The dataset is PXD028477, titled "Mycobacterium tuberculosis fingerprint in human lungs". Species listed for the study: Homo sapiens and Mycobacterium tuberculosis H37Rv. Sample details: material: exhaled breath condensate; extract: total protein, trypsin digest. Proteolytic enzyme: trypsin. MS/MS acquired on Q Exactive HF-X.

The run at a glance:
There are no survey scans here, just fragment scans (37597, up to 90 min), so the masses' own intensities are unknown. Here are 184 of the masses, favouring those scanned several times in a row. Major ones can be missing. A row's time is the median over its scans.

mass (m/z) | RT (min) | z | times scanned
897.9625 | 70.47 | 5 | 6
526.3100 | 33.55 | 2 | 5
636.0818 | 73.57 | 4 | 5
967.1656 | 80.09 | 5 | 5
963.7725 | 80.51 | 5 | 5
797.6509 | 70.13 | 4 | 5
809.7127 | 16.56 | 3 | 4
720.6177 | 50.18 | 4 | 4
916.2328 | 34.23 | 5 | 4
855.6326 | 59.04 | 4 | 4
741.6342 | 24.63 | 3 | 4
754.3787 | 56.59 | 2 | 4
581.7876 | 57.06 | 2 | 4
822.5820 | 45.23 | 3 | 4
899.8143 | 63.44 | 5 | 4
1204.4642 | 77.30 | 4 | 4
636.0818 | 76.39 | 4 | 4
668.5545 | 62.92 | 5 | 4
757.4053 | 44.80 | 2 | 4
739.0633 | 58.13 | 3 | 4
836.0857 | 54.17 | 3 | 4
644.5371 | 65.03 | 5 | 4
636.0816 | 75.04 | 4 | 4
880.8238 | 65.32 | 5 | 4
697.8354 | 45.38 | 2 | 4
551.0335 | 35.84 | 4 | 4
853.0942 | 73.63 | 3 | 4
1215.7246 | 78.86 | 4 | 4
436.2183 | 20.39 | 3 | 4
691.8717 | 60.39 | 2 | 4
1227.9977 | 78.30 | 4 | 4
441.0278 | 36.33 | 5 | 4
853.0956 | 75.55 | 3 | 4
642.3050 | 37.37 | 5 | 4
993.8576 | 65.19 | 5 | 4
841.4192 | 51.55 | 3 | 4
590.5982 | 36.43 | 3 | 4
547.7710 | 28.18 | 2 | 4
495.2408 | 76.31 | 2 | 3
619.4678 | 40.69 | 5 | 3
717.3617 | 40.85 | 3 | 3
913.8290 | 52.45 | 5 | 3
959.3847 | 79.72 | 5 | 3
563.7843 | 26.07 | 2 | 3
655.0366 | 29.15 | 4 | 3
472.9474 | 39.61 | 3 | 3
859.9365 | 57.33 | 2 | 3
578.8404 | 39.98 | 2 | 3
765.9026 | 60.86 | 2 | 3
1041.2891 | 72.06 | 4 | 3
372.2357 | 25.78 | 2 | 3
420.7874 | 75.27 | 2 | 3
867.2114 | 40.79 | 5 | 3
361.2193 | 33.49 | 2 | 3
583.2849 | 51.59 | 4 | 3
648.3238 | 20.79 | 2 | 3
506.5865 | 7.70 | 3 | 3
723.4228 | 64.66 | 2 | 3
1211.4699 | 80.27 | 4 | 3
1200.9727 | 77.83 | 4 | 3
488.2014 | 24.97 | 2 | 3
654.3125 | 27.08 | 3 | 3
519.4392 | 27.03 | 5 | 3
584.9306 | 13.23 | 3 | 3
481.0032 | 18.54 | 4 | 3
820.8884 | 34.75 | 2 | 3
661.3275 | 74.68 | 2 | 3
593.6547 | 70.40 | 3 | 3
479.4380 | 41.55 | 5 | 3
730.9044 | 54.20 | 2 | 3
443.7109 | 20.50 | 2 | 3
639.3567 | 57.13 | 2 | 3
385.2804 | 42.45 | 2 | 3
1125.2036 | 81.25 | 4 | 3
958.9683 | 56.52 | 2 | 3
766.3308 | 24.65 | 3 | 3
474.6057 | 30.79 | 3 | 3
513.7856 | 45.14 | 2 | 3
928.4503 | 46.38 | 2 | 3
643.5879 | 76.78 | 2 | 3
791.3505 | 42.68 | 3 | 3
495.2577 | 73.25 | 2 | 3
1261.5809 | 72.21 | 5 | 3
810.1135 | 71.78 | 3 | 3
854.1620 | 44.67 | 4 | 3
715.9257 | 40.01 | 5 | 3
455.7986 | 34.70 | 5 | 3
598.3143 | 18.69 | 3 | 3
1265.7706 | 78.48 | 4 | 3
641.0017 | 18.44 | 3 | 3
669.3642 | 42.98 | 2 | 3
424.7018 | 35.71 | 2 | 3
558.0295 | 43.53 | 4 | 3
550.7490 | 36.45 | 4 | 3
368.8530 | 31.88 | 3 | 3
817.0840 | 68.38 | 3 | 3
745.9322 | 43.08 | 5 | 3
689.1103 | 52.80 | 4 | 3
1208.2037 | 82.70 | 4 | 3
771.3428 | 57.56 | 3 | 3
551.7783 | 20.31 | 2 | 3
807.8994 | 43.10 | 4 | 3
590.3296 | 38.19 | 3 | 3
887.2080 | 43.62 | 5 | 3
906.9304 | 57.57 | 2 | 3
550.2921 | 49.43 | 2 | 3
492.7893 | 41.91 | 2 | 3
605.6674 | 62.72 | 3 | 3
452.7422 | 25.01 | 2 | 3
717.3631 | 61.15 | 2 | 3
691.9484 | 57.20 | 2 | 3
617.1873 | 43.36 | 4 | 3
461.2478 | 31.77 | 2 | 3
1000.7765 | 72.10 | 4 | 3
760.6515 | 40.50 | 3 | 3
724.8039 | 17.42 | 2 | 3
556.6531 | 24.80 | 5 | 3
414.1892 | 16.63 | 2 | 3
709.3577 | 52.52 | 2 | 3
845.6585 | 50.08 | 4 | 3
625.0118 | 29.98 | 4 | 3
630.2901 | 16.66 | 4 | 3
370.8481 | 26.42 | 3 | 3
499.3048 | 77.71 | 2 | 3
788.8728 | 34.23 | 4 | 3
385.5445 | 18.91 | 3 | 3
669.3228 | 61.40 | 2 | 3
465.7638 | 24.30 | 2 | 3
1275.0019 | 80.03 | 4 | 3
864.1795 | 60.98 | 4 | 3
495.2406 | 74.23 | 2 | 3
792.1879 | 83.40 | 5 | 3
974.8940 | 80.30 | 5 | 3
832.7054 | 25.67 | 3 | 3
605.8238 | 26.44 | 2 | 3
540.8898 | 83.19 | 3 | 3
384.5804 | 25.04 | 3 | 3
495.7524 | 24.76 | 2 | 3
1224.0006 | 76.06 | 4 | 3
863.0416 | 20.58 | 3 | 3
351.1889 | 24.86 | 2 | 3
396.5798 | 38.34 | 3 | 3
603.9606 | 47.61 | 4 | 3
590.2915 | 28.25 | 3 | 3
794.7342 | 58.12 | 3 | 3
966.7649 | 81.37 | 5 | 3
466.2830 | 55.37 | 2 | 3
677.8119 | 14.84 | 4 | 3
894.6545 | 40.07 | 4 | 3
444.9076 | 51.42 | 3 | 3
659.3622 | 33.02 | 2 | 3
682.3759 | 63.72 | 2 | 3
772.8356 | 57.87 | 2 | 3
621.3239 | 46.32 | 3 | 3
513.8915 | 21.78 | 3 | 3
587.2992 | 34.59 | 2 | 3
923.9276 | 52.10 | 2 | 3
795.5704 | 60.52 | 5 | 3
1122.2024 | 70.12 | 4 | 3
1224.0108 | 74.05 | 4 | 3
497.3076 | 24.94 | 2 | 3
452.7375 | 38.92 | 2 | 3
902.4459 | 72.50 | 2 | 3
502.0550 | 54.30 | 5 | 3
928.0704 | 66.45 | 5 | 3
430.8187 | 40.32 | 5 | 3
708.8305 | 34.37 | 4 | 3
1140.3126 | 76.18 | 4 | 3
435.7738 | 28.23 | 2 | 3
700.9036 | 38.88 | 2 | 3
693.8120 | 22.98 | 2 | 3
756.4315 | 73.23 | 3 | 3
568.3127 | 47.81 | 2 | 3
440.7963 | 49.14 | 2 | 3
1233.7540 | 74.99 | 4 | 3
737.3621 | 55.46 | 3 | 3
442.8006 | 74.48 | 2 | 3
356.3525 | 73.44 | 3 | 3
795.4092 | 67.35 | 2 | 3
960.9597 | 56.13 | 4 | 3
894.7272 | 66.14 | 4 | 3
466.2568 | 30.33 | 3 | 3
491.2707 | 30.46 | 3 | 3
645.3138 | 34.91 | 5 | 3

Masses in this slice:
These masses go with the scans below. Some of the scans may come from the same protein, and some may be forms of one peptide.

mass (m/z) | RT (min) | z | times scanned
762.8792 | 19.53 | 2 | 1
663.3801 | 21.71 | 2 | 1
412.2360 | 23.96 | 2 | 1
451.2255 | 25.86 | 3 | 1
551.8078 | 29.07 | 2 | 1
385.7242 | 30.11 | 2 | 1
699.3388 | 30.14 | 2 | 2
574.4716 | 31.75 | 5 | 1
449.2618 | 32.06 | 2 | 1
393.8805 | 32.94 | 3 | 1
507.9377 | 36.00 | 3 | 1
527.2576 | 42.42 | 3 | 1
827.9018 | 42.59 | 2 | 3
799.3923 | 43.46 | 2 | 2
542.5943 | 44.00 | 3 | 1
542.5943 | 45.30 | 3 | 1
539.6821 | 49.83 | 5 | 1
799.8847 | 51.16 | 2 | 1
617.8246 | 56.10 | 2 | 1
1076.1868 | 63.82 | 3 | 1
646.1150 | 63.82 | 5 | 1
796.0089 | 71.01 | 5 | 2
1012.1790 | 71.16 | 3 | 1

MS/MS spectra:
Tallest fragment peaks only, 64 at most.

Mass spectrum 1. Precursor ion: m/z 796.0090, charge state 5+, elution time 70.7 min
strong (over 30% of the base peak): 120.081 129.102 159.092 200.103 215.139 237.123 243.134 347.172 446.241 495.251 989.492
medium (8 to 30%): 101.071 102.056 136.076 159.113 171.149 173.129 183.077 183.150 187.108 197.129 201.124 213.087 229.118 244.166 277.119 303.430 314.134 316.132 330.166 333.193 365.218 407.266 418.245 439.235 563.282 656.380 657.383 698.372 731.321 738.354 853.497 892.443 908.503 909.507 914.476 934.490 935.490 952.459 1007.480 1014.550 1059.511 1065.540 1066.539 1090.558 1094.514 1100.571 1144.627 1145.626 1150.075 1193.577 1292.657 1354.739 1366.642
Fragment matches: 333.193: y2 | 563.282: y4 | 892.443: y7 | 989.492: y8 | 495.251: y8++ | 1150.075: y21++ | 439.235: b3 | 952.459: b7 | 1065.540: b8 | 1366.642: b10 | 129.102: y1-H2O | 314.134: internal PDT | 330.166: internal EVT | 102.056: imm E | 120.081: imm F | 136.076: imm Y | 159.092: imm W
Ranking:
  KYFPETWIWDLVVVSSSGVHEVEVTVPDTITEWK, probability 90%

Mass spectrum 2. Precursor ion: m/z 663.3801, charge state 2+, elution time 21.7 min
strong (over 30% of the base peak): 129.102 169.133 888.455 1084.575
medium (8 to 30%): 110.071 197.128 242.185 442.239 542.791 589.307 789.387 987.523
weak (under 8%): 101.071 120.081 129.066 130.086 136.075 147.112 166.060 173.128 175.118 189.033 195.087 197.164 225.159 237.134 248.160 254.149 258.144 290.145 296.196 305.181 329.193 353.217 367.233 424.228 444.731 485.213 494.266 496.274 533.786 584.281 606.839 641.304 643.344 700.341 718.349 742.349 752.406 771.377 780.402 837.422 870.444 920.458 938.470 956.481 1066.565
Fragment matches: 147.112: y1 | 248.160: y2 | 305.181: y3 | 442.239: y4 | 589.307: y5 | 718.349: y6 | 789.387: y7 | 888.455: y8 | 444.731: y8++ | 987.523: y9 | 494.266: y9++ | 1084.575: y10 | 542.791: y10++ | 606.839: y11++ | 242.185: b2 | 129.102: y1-H2O | 130.086: y1-NH3 | 424.228: y4-H2O | 700.341: y6-H2O | 771.377: y7-H2O | 870.444: y8-H2O | 1066.565: y10-H2O | 533.786: y10-H2O++ | 225.159: b2-NH3 | 296.196: b6-NH3++ | 169.133: internal PV-CO | 195.087: internal HG | 197.128: internal PV | 367.233: internal PVVA | 485.213: internal AEFH | 496.274: internal PVVAE | 643.344: internal PVVAEF | 110.071: imm H | 120.081: imm F
Ranking:
  LKPVVAEFHGTK, probability 99%

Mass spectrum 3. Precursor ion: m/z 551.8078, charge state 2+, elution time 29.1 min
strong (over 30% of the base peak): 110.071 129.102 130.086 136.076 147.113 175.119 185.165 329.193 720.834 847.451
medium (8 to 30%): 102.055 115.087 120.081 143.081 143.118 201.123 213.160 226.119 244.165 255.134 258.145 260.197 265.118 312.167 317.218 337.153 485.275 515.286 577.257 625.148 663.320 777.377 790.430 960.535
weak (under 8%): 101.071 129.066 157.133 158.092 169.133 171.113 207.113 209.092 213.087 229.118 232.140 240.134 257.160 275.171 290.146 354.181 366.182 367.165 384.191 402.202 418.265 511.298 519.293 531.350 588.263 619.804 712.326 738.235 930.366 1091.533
Fragment matches: 147.113: y1 | 260.197: y2 | 418.265: y4 | 531.350: y5 | 790.430: y8 | 847.451: y9 | 960.535: y10 | 143.081: b2 | 129.102: y1-H2O | 130.086: y1-NH3 | 115.087: a2
Ranking:
  AALGGSDISAIK, probability 99%
Protein: Chaperone protein DnaK (dnaK, P9WMJ9, Mycobacterium tuberculosis)

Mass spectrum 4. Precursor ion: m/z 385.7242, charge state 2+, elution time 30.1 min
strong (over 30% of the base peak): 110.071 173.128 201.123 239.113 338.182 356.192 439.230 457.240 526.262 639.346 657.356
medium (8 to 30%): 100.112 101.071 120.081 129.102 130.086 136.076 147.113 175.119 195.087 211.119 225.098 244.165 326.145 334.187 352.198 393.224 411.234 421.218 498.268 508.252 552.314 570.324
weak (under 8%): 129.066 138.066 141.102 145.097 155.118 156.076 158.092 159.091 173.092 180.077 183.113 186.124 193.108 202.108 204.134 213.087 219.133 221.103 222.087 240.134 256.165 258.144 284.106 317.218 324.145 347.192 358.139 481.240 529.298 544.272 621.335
Fragment matches: 219.133: y2 | 356.192: y3 | 457.240: y4 | 570.324: y5 | 657.356: y6 | 201.123: b2 | 552.314: b5 | 639.346: b6 | 338.182: y3-H2O | 439.230: y4-H2O | 183.113: b2-H2O | 621.335: b6-H2O | 173.128: a2 | 211.119: internal TH-CO | 221.103: internal TH-H2O | 225.098: internal HS | 239.113: internal TH | 326.145: internal THS | 334.187: internal LTH-H2O | 352.198: internal LTH | 110.071: imm H
Ranking:
  ISLTHSL, probability 99%

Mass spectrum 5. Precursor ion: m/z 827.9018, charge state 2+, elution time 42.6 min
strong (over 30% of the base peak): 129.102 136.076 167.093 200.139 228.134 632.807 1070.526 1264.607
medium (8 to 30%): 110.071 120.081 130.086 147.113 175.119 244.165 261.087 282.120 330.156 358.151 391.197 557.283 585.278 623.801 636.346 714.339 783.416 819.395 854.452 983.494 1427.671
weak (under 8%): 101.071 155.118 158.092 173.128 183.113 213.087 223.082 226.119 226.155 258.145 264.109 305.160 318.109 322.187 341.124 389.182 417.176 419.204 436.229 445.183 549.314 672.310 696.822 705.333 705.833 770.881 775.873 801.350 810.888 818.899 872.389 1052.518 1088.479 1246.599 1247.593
Fragment matches: 175.119: y1 | 322.187: y2 | 436.229: y3 | 549.314: y4 | 636.346: y5 | 783.416: y6 | 854.452: y7 | 983.494: y8 | 1070.526: y9 | 1264.607: y10 | 632.807: y10++ | 1427.671: y11 | 714.339: y11++ | 770.881: y12++ | 228.134: b2 | 391.197: b3 | 585.278: b4 | 672.310: b5 | 801.350: b6 | 872.389: b7 | 158.092: y1-NH3 | 305.160: y2-NH3 | 419.204: y3-NH3 | 1052.518: y9-H2O | 1246.599: y10-H2O | 623.801: y10-H2O++ | 705.333: y11-H2O++ | 1088.479: b9-H2O | 200.139: a2 | 557.283: a4 | 818.899: precursor-H2O++ | 819.395: precursor-NH3++ | 264.109: internal H(cam)S-H2O | 282.120: internal H(cam)S | 330.156: internal YH(cam)-CO | 358.151: internal YH(cam) | 445.183: internal YH(cam)S | 110.071: imm H | 120.081: imm F | 136.076: imm Y | 705.833: y11-H2O++ isotope | 1247.593: y10-H2O isotope
Ranking:
  NLYH(cam)SEAFSINFR, probability 90%

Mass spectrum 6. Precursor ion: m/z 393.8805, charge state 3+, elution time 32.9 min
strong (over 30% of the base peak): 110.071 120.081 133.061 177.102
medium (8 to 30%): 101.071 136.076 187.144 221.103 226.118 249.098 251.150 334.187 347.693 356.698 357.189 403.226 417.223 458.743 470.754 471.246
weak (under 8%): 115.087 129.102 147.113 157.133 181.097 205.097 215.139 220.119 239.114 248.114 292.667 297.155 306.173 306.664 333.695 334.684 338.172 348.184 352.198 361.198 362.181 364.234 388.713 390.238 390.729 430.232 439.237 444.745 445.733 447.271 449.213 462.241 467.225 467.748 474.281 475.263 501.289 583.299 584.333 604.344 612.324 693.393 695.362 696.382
Fragment matches: 133.061: y1 | 205.097: b2 | 583.299: b5 | 696.382: b6 | 417.223: b7++ | 467.748: b8++ | 467.225: y4-NH3 | 693.393: y6-NH3 | 458.743: b8-H2O++ | 177.102: a2 | 187.144: internal TL-CO | 215.139: internal TL | 221.103: internal HT-H2O | 239.114: internal HT | 251.150: internal HL | 334.187: internal LHT-H2O | 352.198: internal LHT | 364.234: internal HLL | 501.289: internal HLLH | 101.071: imm Q | 110.071: imm H | 120.081: imm F
Ranking:
  GFQHLLHTLN, probability 99%

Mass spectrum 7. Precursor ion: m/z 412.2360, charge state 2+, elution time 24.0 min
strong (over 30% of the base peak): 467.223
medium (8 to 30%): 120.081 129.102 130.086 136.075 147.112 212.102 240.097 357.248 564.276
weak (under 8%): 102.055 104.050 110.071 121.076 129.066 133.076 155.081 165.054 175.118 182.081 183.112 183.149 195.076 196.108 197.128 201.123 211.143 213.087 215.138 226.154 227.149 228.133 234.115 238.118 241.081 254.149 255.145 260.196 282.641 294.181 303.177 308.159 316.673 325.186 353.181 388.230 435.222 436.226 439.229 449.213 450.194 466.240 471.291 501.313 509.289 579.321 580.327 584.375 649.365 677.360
Fragment matches: 147.112: y1 | 260.196: y2 | 357.248: y3 | 471.291: y4 | 584.375: y5 | 240.097: b2 | 353.181: b3 | 467.223: b4 | 564.276: b5 | 677.360: b6 | 129.102: y1-H2O | 130.086: y1-NH3 | 449.213: b4-H2O | 450.194: b4-NH3 | 212.102: a2 | 325.186: a3 | 439.229: a4 | 649.365: a6 | 183.149: internal PL-CO | 211.143: internal PL | 228.133: internal LN
Ranking:
  QE(-h2o)LNPLK, probability 90%
Protein: Extracellular glycoprotein lacritin (LACRT, Q9GZZ8)

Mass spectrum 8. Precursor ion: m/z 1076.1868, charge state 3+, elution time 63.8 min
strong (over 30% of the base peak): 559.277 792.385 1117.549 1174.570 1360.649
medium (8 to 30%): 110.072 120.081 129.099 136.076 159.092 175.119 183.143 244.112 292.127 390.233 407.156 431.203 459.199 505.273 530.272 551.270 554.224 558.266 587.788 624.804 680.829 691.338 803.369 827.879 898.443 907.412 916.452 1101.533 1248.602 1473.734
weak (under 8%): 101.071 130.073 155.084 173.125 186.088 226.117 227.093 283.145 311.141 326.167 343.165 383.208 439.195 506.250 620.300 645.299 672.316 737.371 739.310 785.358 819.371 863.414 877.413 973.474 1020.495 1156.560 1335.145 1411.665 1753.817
Fragment matches: 175.119: y1 | 505.273: y4 | 620.300: y5 | 691.338: y6 | 792.385: y7 | 907.412: y8 | 1020.495: y9 | 1117.549: y10 | 559.277: y10++ | 1174.570: y11 | 587.788: y11++ | 1360.649: y12 | 680.829: y12++ | 1473.734: y13 | 737.371: y13++ | 1335.145: y24++ | 459.199: b4 | 558.266: b5 | 645.299: b6 | 803.369: b8 | 916.452: b9 | 973.474: b10 | 1101.533: b11 | 551.270: b11++ | 1248.602: b12 | 624.804: b12++ | 1411.665: b13 | 827.879: b15++ | 1753.817: b16 | 877.413: b16++ | 1156.560: y11-H2O | 672.316: y12-NH3++ | 785.358: b8-H2O | 898.443: b9-H2O | 819.371: b15-NH3++ | 431.203: a4 | 530.272: a5 | 186.088: internal GQ | 283.145: internal FY-CO | 292.127: internal YQ | 311.141: internal FY | 407.156: internal YQD | 439.195: internal QFY | 554.224: internal FYQD | 101.071: imm Q | 110.072: imm H | 120.081: imm F | 136.076: imm Y | 159.092: imm W
Ranking:
  FSSHVSGTLGQFYQDVLWGPLDTADDSKR, probability 99%

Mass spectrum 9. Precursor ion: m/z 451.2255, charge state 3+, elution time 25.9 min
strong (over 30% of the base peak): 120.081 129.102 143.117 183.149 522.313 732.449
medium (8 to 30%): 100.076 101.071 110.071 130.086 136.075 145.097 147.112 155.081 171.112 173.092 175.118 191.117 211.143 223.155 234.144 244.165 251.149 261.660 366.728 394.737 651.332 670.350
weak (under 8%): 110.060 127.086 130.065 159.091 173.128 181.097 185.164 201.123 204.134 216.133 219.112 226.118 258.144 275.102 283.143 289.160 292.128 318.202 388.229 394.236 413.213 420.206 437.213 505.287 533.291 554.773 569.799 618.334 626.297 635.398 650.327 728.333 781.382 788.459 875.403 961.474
Fragment matches: 147.112: y1 | 234.144: y2 | 420.206: y4 | 533.291: y5 | 670.350: y6 | 961.474: y8 | 554.773: y9++ | 173.092: b2 | 129.102: y1-H2O | 130.086: y1-NH3 | 258.144: y5-H2O++ | 781.382: y7-NH3 | 155.081: b2-H2O | 226.118: b3-H2O | 145.097: a2 | 216.133: a3 | 437.213: internal HLAD | 101.071: imm Q | 110.071: imm H | 120.081: imm F | 136.075: imm Y
Ranking:
  ATAFYQHLADSK, probability 99%

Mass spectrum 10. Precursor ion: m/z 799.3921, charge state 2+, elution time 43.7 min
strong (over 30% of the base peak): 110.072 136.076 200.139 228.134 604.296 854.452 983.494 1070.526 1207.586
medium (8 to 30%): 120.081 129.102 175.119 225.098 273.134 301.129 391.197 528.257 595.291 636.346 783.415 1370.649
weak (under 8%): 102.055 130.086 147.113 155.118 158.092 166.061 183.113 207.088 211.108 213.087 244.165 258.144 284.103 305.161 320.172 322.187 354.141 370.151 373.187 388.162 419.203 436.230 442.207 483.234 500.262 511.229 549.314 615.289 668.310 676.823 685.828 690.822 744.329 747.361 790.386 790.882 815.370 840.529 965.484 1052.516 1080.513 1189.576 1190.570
Compared with scan 5, this peptide measures about 57.02 Da lighter. Shared peaks include that scan's y2, y3, y4, y5, y6, y7, y8 and y9. Moved by the same mass: scan 5's b4 to 528.257, b5 to 615.289, b6 to 744.329, b7 to 815.370, y10 to 1207.586.
Fragment matches: 175.119: y1 | 322.187: y2 | 436.230: y3 | 549.314: y4 | 636.346: y5 | 783.415: y6 | 854.452: y7 | 983.494: y8 | 1070.526: y9 | 1207.586: y10 | 604.296: y10++ | 1370.649: y11 | 685.828: y11++ | 228.134: b2 | 391.197: b3 | 528.257: b4 | 615.289: b5 | 744.329: b6 | 815.370: b7 | 158.092: y1-NH3 | 305.161: y2-NH3 | 419.203: y3-NH3 | 965.484: y8-H2O | 1052.516: y9-H2O | 1189.576: y10-H2O | 595.291: y10-H2O++ | 676.823: y11-H2O++ | 211.108: b2-NH3 | 373.187: b3-H2O | 511.229: b4-NH3 | 200.139: a2 | 500.262: a4 | 790.386: precursor-H2O++ | 790.882: precursor-NH3++ | 207.088: internal HS-H2O | 225.098: internal HS | 273.134: internal YH-CO | 301.129: internal YH | 354.141: internal HSE | 370.151: internal YHS-H2O | 388.162: internal YHS | 102.055: imm E | 110.072: imm H | 120.081: imm F | 136.076: imm Y | 1190.570: y10-H2O isotope
Ranking:
  NLYHSEAFSINFR, probability 99%

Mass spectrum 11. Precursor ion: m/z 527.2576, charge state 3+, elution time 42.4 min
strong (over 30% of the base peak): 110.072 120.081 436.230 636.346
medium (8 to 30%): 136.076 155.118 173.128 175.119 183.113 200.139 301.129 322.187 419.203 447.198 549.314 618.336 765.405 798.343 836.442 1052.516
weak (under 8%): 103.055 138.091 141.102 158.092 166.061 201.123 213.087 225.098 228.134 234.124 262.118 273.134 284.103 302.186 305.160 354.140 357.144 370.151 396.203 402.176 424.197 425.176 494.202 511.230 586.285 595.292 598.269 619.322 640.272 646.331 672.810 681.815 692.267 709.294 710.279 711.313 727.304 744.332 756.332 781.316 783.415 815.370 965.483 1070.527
Fragment matches: no assignments
Ranking: no confident match

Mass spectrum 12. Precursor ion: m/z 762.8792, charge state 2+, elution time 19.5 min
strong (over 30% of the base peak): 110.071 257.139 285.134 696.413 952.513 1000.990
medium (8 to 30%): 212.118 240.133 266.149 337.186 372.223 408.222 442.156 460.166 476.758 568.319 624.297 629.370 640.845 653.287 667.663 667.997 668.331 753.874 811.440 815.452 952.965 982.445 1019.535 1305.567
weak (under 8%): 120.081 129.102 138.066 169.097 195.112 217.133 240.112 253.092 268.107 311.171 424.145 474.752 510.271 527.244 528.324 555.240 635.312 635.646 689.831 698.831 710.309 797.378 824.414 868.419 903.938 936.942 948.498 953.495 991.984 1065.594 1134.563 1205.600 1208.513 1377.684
Fragment matches: 372.223: y3 | 528.324: y4 | 629.370: y5 | 815.452: y6 | 952.513: y7 | 476.758: y7++ | 1065.594: y8 | 640.845: y10++ | 460.166: b4 | 710.309: b6 | 689.831: b11++ | 129.102: y1-H2O | 442.156: b4-H2O | 555.240: b5-H2O | 753.874: precursor-H2O++ | 110.071: imm H
Ranking:
  EDNTIHWTRPQK, probability 99%

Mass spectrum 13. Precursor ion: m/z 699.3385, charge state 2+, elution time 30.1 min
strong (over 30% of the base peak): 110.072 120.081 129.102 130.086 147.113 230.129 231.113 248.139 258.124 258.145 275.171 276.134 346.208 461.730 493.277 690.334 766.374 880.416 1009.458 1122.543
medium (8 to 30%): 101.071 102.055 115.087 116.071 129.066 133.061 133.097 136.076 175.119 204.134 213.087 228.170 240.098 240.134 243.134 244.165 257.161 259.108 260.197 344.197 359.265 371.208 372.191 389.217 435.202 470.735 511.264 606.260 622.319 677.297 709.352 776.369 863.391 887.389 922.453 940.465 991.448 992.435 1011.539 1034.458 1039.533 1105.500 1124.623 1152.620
Fragment matches: 147.113: y1 | 275.171: y2 | 346.208: y3 | 493.277: y4 | 622.319: y5 | 709.352: y6 | 766.374: y7 | 880.416: y8 | 1009.458: y9 | 1122.543: y10 | 276.134: b2 | 389.217: b3 | 129.102: y1-H2O | 130.086: y1-NH3 | 257.161: y2-H2O | 258.145: y2-NH3 | 863.391: y8-NH3 | 991.448: y9-H2O | 992.435: y9-NH3 | 258.124: b2-H2O | 259.108: b2-NH3 | 371.208: b3-H2O | 372.191: b3-NH3 | 887.389: b8-H2O | 1034.458: b9-H2O | 1105.500: b10-H2O | 101.071: a1 | 248.139: a2 | 690.334: precursor-H2O++ | 243.134: internal IE | 102.055: imm E | 120.081: imm F
Ranking:
  QFIENGSEFAQK, probability 99%
Protein: Extracellular glycoprotein lacritin (LACRT, Q9GZZ8)

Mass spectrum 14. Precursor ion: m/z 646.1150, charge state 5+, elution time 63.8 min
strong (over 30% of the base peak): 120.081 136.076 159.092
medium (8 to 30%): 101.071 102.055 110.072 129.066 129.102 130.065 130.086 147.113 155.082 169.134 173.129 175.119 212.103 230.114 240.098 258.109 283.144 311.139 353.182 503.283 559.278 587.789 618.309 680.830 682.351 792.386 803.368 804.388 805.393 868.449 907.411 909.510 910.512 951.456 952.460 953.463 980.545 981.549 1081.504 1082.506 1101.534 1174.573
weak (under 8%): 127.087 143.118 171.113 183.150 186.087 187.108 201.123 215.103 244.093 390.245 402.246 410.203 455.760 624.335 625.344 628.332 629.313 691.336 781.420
Same neutral mass as scan 8, in a different charge state and at about the same time. Recurring here: that scan's y1, y6, y7, y8, y10++, y11, y11++ and y12++.
Fragment matches: 175.119: y1 | 390.245: y3 | 691.336: y6 | 792.386: y7 | 907.411: y8 | 559.278: y10++ | 1174.573: y11 | 587.789: y11++ | 680.830: y12++ | 803.368: b8 | 1101.534: b11 | 101.071: imm Q | 110.072: imm H | 120.081: imm F | 136.076: imm Y | 159.092: imm W
Ranking:
  FSSHVSGTLGQFYQDVLWGPLDTADDSKR, probability 90%
Likely co-fragmented peptide: EQLGPVTQEFWDNLEK (3+, m/z 644.98): 147.113: y1 | 258.109: b2 | 503.283: y4 | 618.309: y5 | 624.335: b6 | 804.388: y6 | 951.456: y7

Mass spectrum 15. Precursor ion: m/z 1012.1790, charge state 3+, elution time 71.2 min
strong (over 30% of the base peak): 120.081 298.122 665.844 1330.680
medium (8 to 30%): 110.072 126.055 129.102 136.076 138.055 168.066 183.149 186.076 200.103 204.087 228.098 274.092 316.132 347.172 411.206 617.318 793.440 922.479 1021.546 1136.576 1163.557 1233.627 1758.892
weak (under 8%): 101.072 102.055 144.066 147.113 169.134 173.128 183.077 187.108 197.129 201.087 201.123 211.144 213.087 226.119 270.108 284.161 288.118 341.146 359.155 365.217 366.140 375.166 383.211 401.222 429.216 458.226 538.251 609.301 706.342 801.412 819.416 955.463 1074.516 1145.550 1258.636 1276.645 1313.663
Fragment matches: 793.440: y6 | 922.479: y7 | 1021.546: y8 | 1136.576: y9 | 1233.627: y10 | 617.318: y10++ | 1330.680: y11 | 665.844: y11++ | 1758.892: y15 | 288.118: b3 | 359.155: b4 | 458.226: b5 | 1163.557: b12 | 1276.645: b13 | 1313.663: y11-NH3 | 270.108: b3-H2O | 341.146: b4-H2O | 1074.516: b11-H2O | 1145.550: b12-H2O | 1258.636: b13-H2O | 173.128: internal SL-CO | 183.077: internal EA-H2O | 183.149: internal IP-CO | 201.087: internal EA | 201.123: internal SL | 211.144: internal IP | 213.087: internal PD | 298.122: internal PMS-H2O | 316.132: internal PMS | 429.216: internal IPMS | 538.251: internal PPDVE | 102.055: imm E | 120.081: imm F
Ranking:
  GTEAVGSTFLEAIPMSLPPDVEFNRPFL, probability 90%

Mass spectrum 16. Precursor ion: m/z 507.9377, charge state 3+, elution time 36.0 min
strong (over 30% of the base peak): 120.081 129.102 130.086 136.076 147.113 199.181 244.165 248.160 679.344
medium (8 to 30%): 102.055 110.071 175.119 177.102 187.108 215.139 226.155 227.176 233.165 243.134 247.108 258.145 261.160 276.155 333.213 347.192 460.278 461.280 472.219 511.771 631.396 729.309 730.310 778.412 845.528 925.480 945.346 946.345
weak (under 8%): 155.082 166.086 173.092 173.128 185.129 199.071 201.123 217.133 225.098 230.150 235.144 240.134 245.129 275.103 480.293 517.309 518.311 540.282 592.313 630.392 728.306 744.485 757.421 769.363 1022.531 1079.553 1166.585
Fragment matches: 147.113: y1 | 333.213: y2 | 592.313: y4 | 679.344: y5 | 778.412: y6 | 925.480: y7 | 1022.531: y8 | 511.771: y8++ | 1079.553: y9 | 540.282: y9++ | 1166.585: y10 | 227.176: b2 | 129.102: y1-H2O | 130.086: y1-NH3 | 199.181: a2 | 102.055: imm E | 120.081: imm F
Ranking:
  ILESGPFVSC(cam)VK(cm)K, probability 75%
  none of these, probability 25%

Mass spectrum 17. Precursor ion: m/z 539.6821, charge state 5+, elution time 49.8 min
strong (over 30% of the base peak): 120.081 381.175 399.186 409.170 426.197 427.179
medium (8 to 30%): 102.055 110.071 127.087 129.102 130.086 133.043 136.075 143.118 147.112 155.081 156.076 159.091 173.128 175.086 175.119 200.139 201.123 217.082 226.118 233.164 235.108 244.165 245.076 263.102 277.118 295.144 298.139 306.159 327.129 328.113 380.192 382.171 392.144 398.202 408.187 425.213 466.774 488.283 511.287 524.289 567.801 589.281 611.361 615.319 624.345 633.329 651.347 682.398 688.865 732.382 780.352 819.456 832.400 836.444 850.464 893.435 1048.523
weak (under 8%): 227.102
Fragment matches: 175.119: y1 | 611.361: y4 | 682.398: y5 | 819.456: y6 | 466.774: y7++ | 524.289: y8++ | 567.801: y9++ | 624.345: y10++ | 688.865: y11++ | 732.382: y12++ | 780.352: b7 | 893.435: b8 | 143.118: a2 | 102.055: imm E | 110.071: imm H
Ranking:
  AVEHLDDLPGALSELSDLHAHK(cm)LR, probability 70%
  none of these, probability 30%

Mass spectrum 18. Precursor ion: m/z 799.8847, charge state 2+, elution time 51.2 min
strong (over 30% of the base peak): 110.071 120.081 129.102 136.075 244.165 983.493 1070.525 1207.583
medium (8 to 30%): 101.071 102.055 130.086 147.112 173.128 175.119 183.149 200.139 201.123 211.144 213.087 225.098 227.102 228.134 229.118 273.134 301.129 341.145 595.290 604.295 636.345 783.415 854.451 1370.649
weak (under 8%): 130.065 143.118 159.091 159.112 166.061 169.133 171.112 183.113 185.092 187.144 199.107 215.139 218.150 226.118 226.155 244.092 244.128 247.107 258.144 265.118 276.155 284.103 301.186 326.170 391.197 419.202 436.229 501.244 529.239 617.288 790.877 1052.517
Compared with scan 10, this peptide measures about 0.99 Da heavier. Recurring here: scan 10's y5, y6, y7, y8, y9, y10, y10++ and y11. Shifted by that mass: that scan's b2 to 229.118, b4 to 529.239.
Fragment matches: 175.119: y1 | 436.229: y3 | 636.345: y5 | 783.415: y6 | 854.451: y7 | 983.493: y8 | 1070.525: y9 | 1207.583: y10 | 604.295: y10++ | 1370.649: y11 | 229.118: b2 | 529.239: b4 | 419.202: y3-NH3 | 1052.517: y9-H2O | 595.290: y10-H2O++ | 201.123: a2 | 501.244: a4 | 790.877: precursor-H2O++ | 200.139: internal IN-CO | 225.098: internal HS | 228.134: internal IN | 273.134: internal YH-CO | 301.129: internal YH | 102.055: imm E | 110.071: imm H | 120.081: imm F | 136.075: imm Y
Ranking:
  N(deam)LYHSEAFSINFR, probability 85%
  NLYHSEAFSINFR selected as M+1, probability 5%

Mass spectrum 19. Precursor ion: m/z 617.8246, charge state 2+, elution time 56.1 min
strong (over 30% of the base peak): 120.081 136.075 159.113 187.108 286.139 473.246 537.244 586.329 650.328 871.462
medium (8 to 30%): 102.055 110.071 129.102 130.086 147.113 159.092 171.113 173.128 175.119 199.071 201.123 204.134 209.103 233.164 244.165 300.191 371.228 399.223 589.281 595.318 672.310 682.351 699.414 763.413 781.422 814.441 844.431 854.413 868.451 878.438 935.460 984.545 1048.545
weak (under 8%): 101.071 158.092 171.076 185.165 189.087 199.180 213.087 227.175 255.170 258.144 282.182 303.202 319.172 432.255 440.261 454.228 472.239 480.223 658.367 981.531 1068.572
Fragment matches: 175.119: y1 | 480.223: y4 | 537.244: y5 | 650.328: y6 | 763.413: y7 | 878.438: y8 | 935.460: y9 | 1048.545: y10 | 187.108: b2 | 300.191: b3 | 472.239: b5 | 158.092: y1-NH3 | 473.246: y5-CH4SO | 586.329: y6-CH4SO | 699.414: y7-CH4SO | 814.441: y8-CH4SO | 871.462: y9-CH4SO | 984.545: y10-CH4SO | 282.182: b3-H2O | 454.228: b5-H2O | 159.113: a2 | 258.144: internal LGS | 286.139: internal LGD | 371.228: internal ILGS | 399.223: internal LGDI
Ranking:
  SVLGDILGSAM(ox)R, probability 99%

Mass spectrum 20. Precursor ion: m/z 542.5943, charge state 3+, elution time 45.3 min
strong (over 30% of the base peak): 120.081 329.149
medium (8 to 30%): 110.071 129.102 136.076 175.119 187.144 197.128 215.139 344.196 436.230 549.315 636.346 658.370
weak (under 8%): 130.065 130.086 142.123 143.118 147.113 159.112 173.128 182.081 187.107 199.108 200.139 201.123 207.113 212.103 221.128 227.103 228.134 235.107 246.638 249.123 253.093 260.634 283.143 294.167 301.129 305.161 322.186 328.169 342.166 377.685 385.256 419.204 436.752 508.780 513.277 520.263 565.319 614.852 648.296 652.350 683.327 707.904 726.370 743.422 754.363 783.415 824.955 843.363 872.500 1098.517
Against scan 10, this peptide measures about 27.99 Da heavier. Recurring here: that scan's b2, y1, y2, y3, y4, y5 and y6. Shifted by that mass: scan 10's b7 to 843.363, y9 to 1098.517.
Fragment matches: 175.119: y1 | 322.186: y2 | 436.230: y3 | 549.315: y4 | 636.346: y5 | 783.415: y6 | 1098.517: y9 | 228.134: b2 | 843.363: b7 | 305.161: y2-NH3 | 419.204: y3-NH3 | 200.139: a2 | 173.128: internal SI-CO | 201.123: internal SI | 207.113: internal FS-CO | 235.107: internal FS | 253.093: internal HS(fo) | 301.129: internal YH | 110.071: imm H | 120.081: imm F | 136.076: imm Y
Ranking:
  NLYHS(fo)EAFSINFR, probability 85%
  none of these, probability 15%

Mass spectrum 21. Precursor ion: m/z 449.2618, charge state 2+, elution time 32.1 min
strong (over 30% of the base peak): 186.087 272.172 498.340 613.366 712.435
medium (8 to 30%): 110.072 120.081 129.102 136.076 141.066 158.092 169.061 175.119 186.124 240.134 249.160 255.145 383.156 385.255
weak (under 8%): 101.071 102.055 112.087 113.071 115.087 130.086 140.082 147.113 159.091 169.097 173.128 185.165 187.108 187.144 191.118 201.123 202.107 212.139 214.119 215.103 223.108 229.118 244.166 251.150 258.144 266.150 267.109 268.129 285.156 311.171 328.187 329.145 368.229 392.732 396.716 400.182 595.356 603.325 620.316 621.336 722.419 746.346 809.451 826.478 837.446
Fragment matches: 175.119: y1 | 272.172: y2 | 385.255: y3 | 498.340: y4 | 613.366: y5 | 712.435: y6 | 826.478: y7 | 186.087: b2 | 285.156: b3 | 400.182: b4 | 255.145: y2-NH3 | 368.229: y3-NH3 | 595.356: y5-H2O | 809.451: y7-NH3 | 169.061: b2-NH3 | 268.129: b3-NH3 | 383.156: b4-NH3 | 158.092: a2 | 186.124: internal NV-CO | 187.108: internal VD-CO | 201.123: internal DL-CO | 214.119: internal NV | 215.103: internal VD | 229.118: internal DL | 328.187: internal VDL | 329.145: internal NVD | 112.087: imm R-NH3
Ranking:
  ANVDLLPR, probability 99%
Protein: Mesothelin (MSLN, Q13421)

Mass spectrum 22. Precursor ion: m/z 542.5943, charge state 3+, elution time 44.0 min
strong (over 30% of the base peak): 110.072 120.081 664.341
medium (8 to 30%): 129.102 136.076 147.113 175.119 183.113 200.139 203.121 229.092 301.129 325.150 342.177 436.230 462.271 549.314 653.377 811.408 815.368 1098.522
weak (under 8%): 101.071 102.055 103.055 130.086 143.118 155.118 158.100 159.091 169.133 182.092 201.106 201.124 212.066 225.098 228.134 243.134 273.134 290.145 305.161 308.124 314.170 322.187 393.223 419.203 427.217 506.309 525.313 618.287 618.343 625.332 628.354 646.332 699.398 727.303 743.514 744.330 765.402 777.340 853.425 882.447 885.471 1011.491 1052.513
Same precursor as scan 20. A modification may sit on another residue here, which would move the fragments between the two sites. Shared peaks include that scan's b2, y1, y2, y3, y4 and y9.
Fragment matches: 175.119: y1 | 322.187: y2 | 436.230: y3 | 549.314: y4 | 664.341: y5 | 811.408: y6 | 882.447: y7 | 1011.491: y8 | 1098.522: y9 | 228.134: b2 | 744.330: b6 | 815.368: b7 | 305.161: y2-NH3 | 419.203: y3-NH3 | 646.332: y5-H2O | 727.303: b6-NH3 | 200.139: a2 | 225.098: internal HS | 273.134: internal YH-CO | 301.129: internal YH | 102.055: imm E | 110.072: imm H | 120.081: imm F | 136.076: imm Y
Ranking:
  NLYHSEAFS(fo)INFR, probability 90%

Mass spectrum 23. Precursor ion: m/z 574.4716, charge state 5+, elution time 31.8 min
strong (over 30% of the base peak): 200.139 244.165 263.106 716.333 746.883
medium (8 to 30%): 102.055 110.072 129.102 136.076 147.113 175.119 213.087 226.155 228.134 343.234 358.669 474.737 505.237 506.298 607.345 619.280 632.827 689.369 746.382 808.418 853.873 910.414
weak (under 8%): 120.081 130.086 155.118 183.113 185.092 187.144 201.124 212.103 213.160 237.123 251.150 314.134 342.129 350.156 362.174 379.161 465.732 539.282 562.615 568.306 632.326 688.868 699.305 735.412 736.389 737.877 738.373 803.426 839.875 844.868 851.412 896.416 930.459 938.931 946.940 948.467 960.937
Fragment matches: 175.119: y1 | 505.237: y4 | 619.280: y5 | 716.333: y6 | 358.669: y6++ | 896.416: y16++ | 946.940: b18++ | 699.305: y6-NH3 | 350.156: y6-NH3++ | 102.055: imm E
Ranking:
  NSSLC(cam)ALC(cam)IGSEKGTGKEC(cam)VPNSNER selected as M+1, probability 55%
  none of these, probability 45%

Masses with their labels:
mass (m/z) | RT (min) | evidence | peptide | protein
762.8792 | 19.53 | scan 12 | EDNTIHWTRPQK | -
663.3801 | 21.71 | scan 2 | LKPVVAEFHGTK | -
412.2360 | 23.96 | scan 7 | QE(-h2o)LNPLK | LACRT
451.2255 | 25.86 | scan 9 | ATAFYQHLADSK | -
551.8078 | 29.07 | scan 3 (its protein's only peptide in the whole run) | AALGGSDISAIK | dnaK (rests on one peptide)
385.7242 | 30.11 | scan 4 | ISLTHSL | -
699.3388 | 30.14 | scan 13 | QFIENGSEFAQK | LACRT
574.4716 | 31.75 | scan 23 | NSSLC(cam)ALC(cam)IGSEKGTGKEC(cam)VPNSNER selected as M+1 (uncertain) | -
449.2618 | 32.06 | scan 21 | ANVDLLPR | MSLN
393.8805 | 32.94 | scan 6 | GFQHLLHTLN | -
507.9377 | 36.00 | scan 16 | ILESGPFVSC(cam)VK(cm)K (uncertain) | -
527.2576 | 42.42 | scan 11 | unknown | -
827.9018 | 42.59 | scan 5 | NLYH(cam)SEAFSINFR | -
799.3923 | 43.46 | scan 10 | NLYHSEAFSINFR | -
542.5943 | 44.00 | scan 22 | NLYHSEAFS(fo)INFR | -
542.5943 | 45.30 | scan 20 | NLYHS(fo)EAFSINFR | -
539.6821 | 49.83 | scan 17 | AVEHLDDLPGALSELSDLHAHK(cm)LR (uncertain) | -
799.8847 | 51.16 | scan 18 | N(deam)LYHSEAFSINFR | -
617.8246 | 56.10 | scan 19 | SVLGDILGSAM(ox)R | -
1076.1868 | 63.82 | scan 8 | FSSHVSGTLGQFYQDVLWGPLDTADDSKR | -
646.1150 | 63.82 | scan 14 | FSSHVSGTLGQFYQDVLWGPLDTADDSKR | -
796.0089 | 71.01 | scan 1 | KYFPETWIWDLVVVSSSGVHEVEVTVPDTITEWK | -
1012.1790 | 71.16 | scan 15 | GTEAVGSTFLEAIPMSLPPDVEFNRPFL | -

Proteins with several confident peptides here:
- Scans 7 and 13: 2 peptides of Extracellular glycoprotein lacritin (LACRT, Q9GZZ8). These scans cover residues 79-85 and 115-126 of its 138 residues.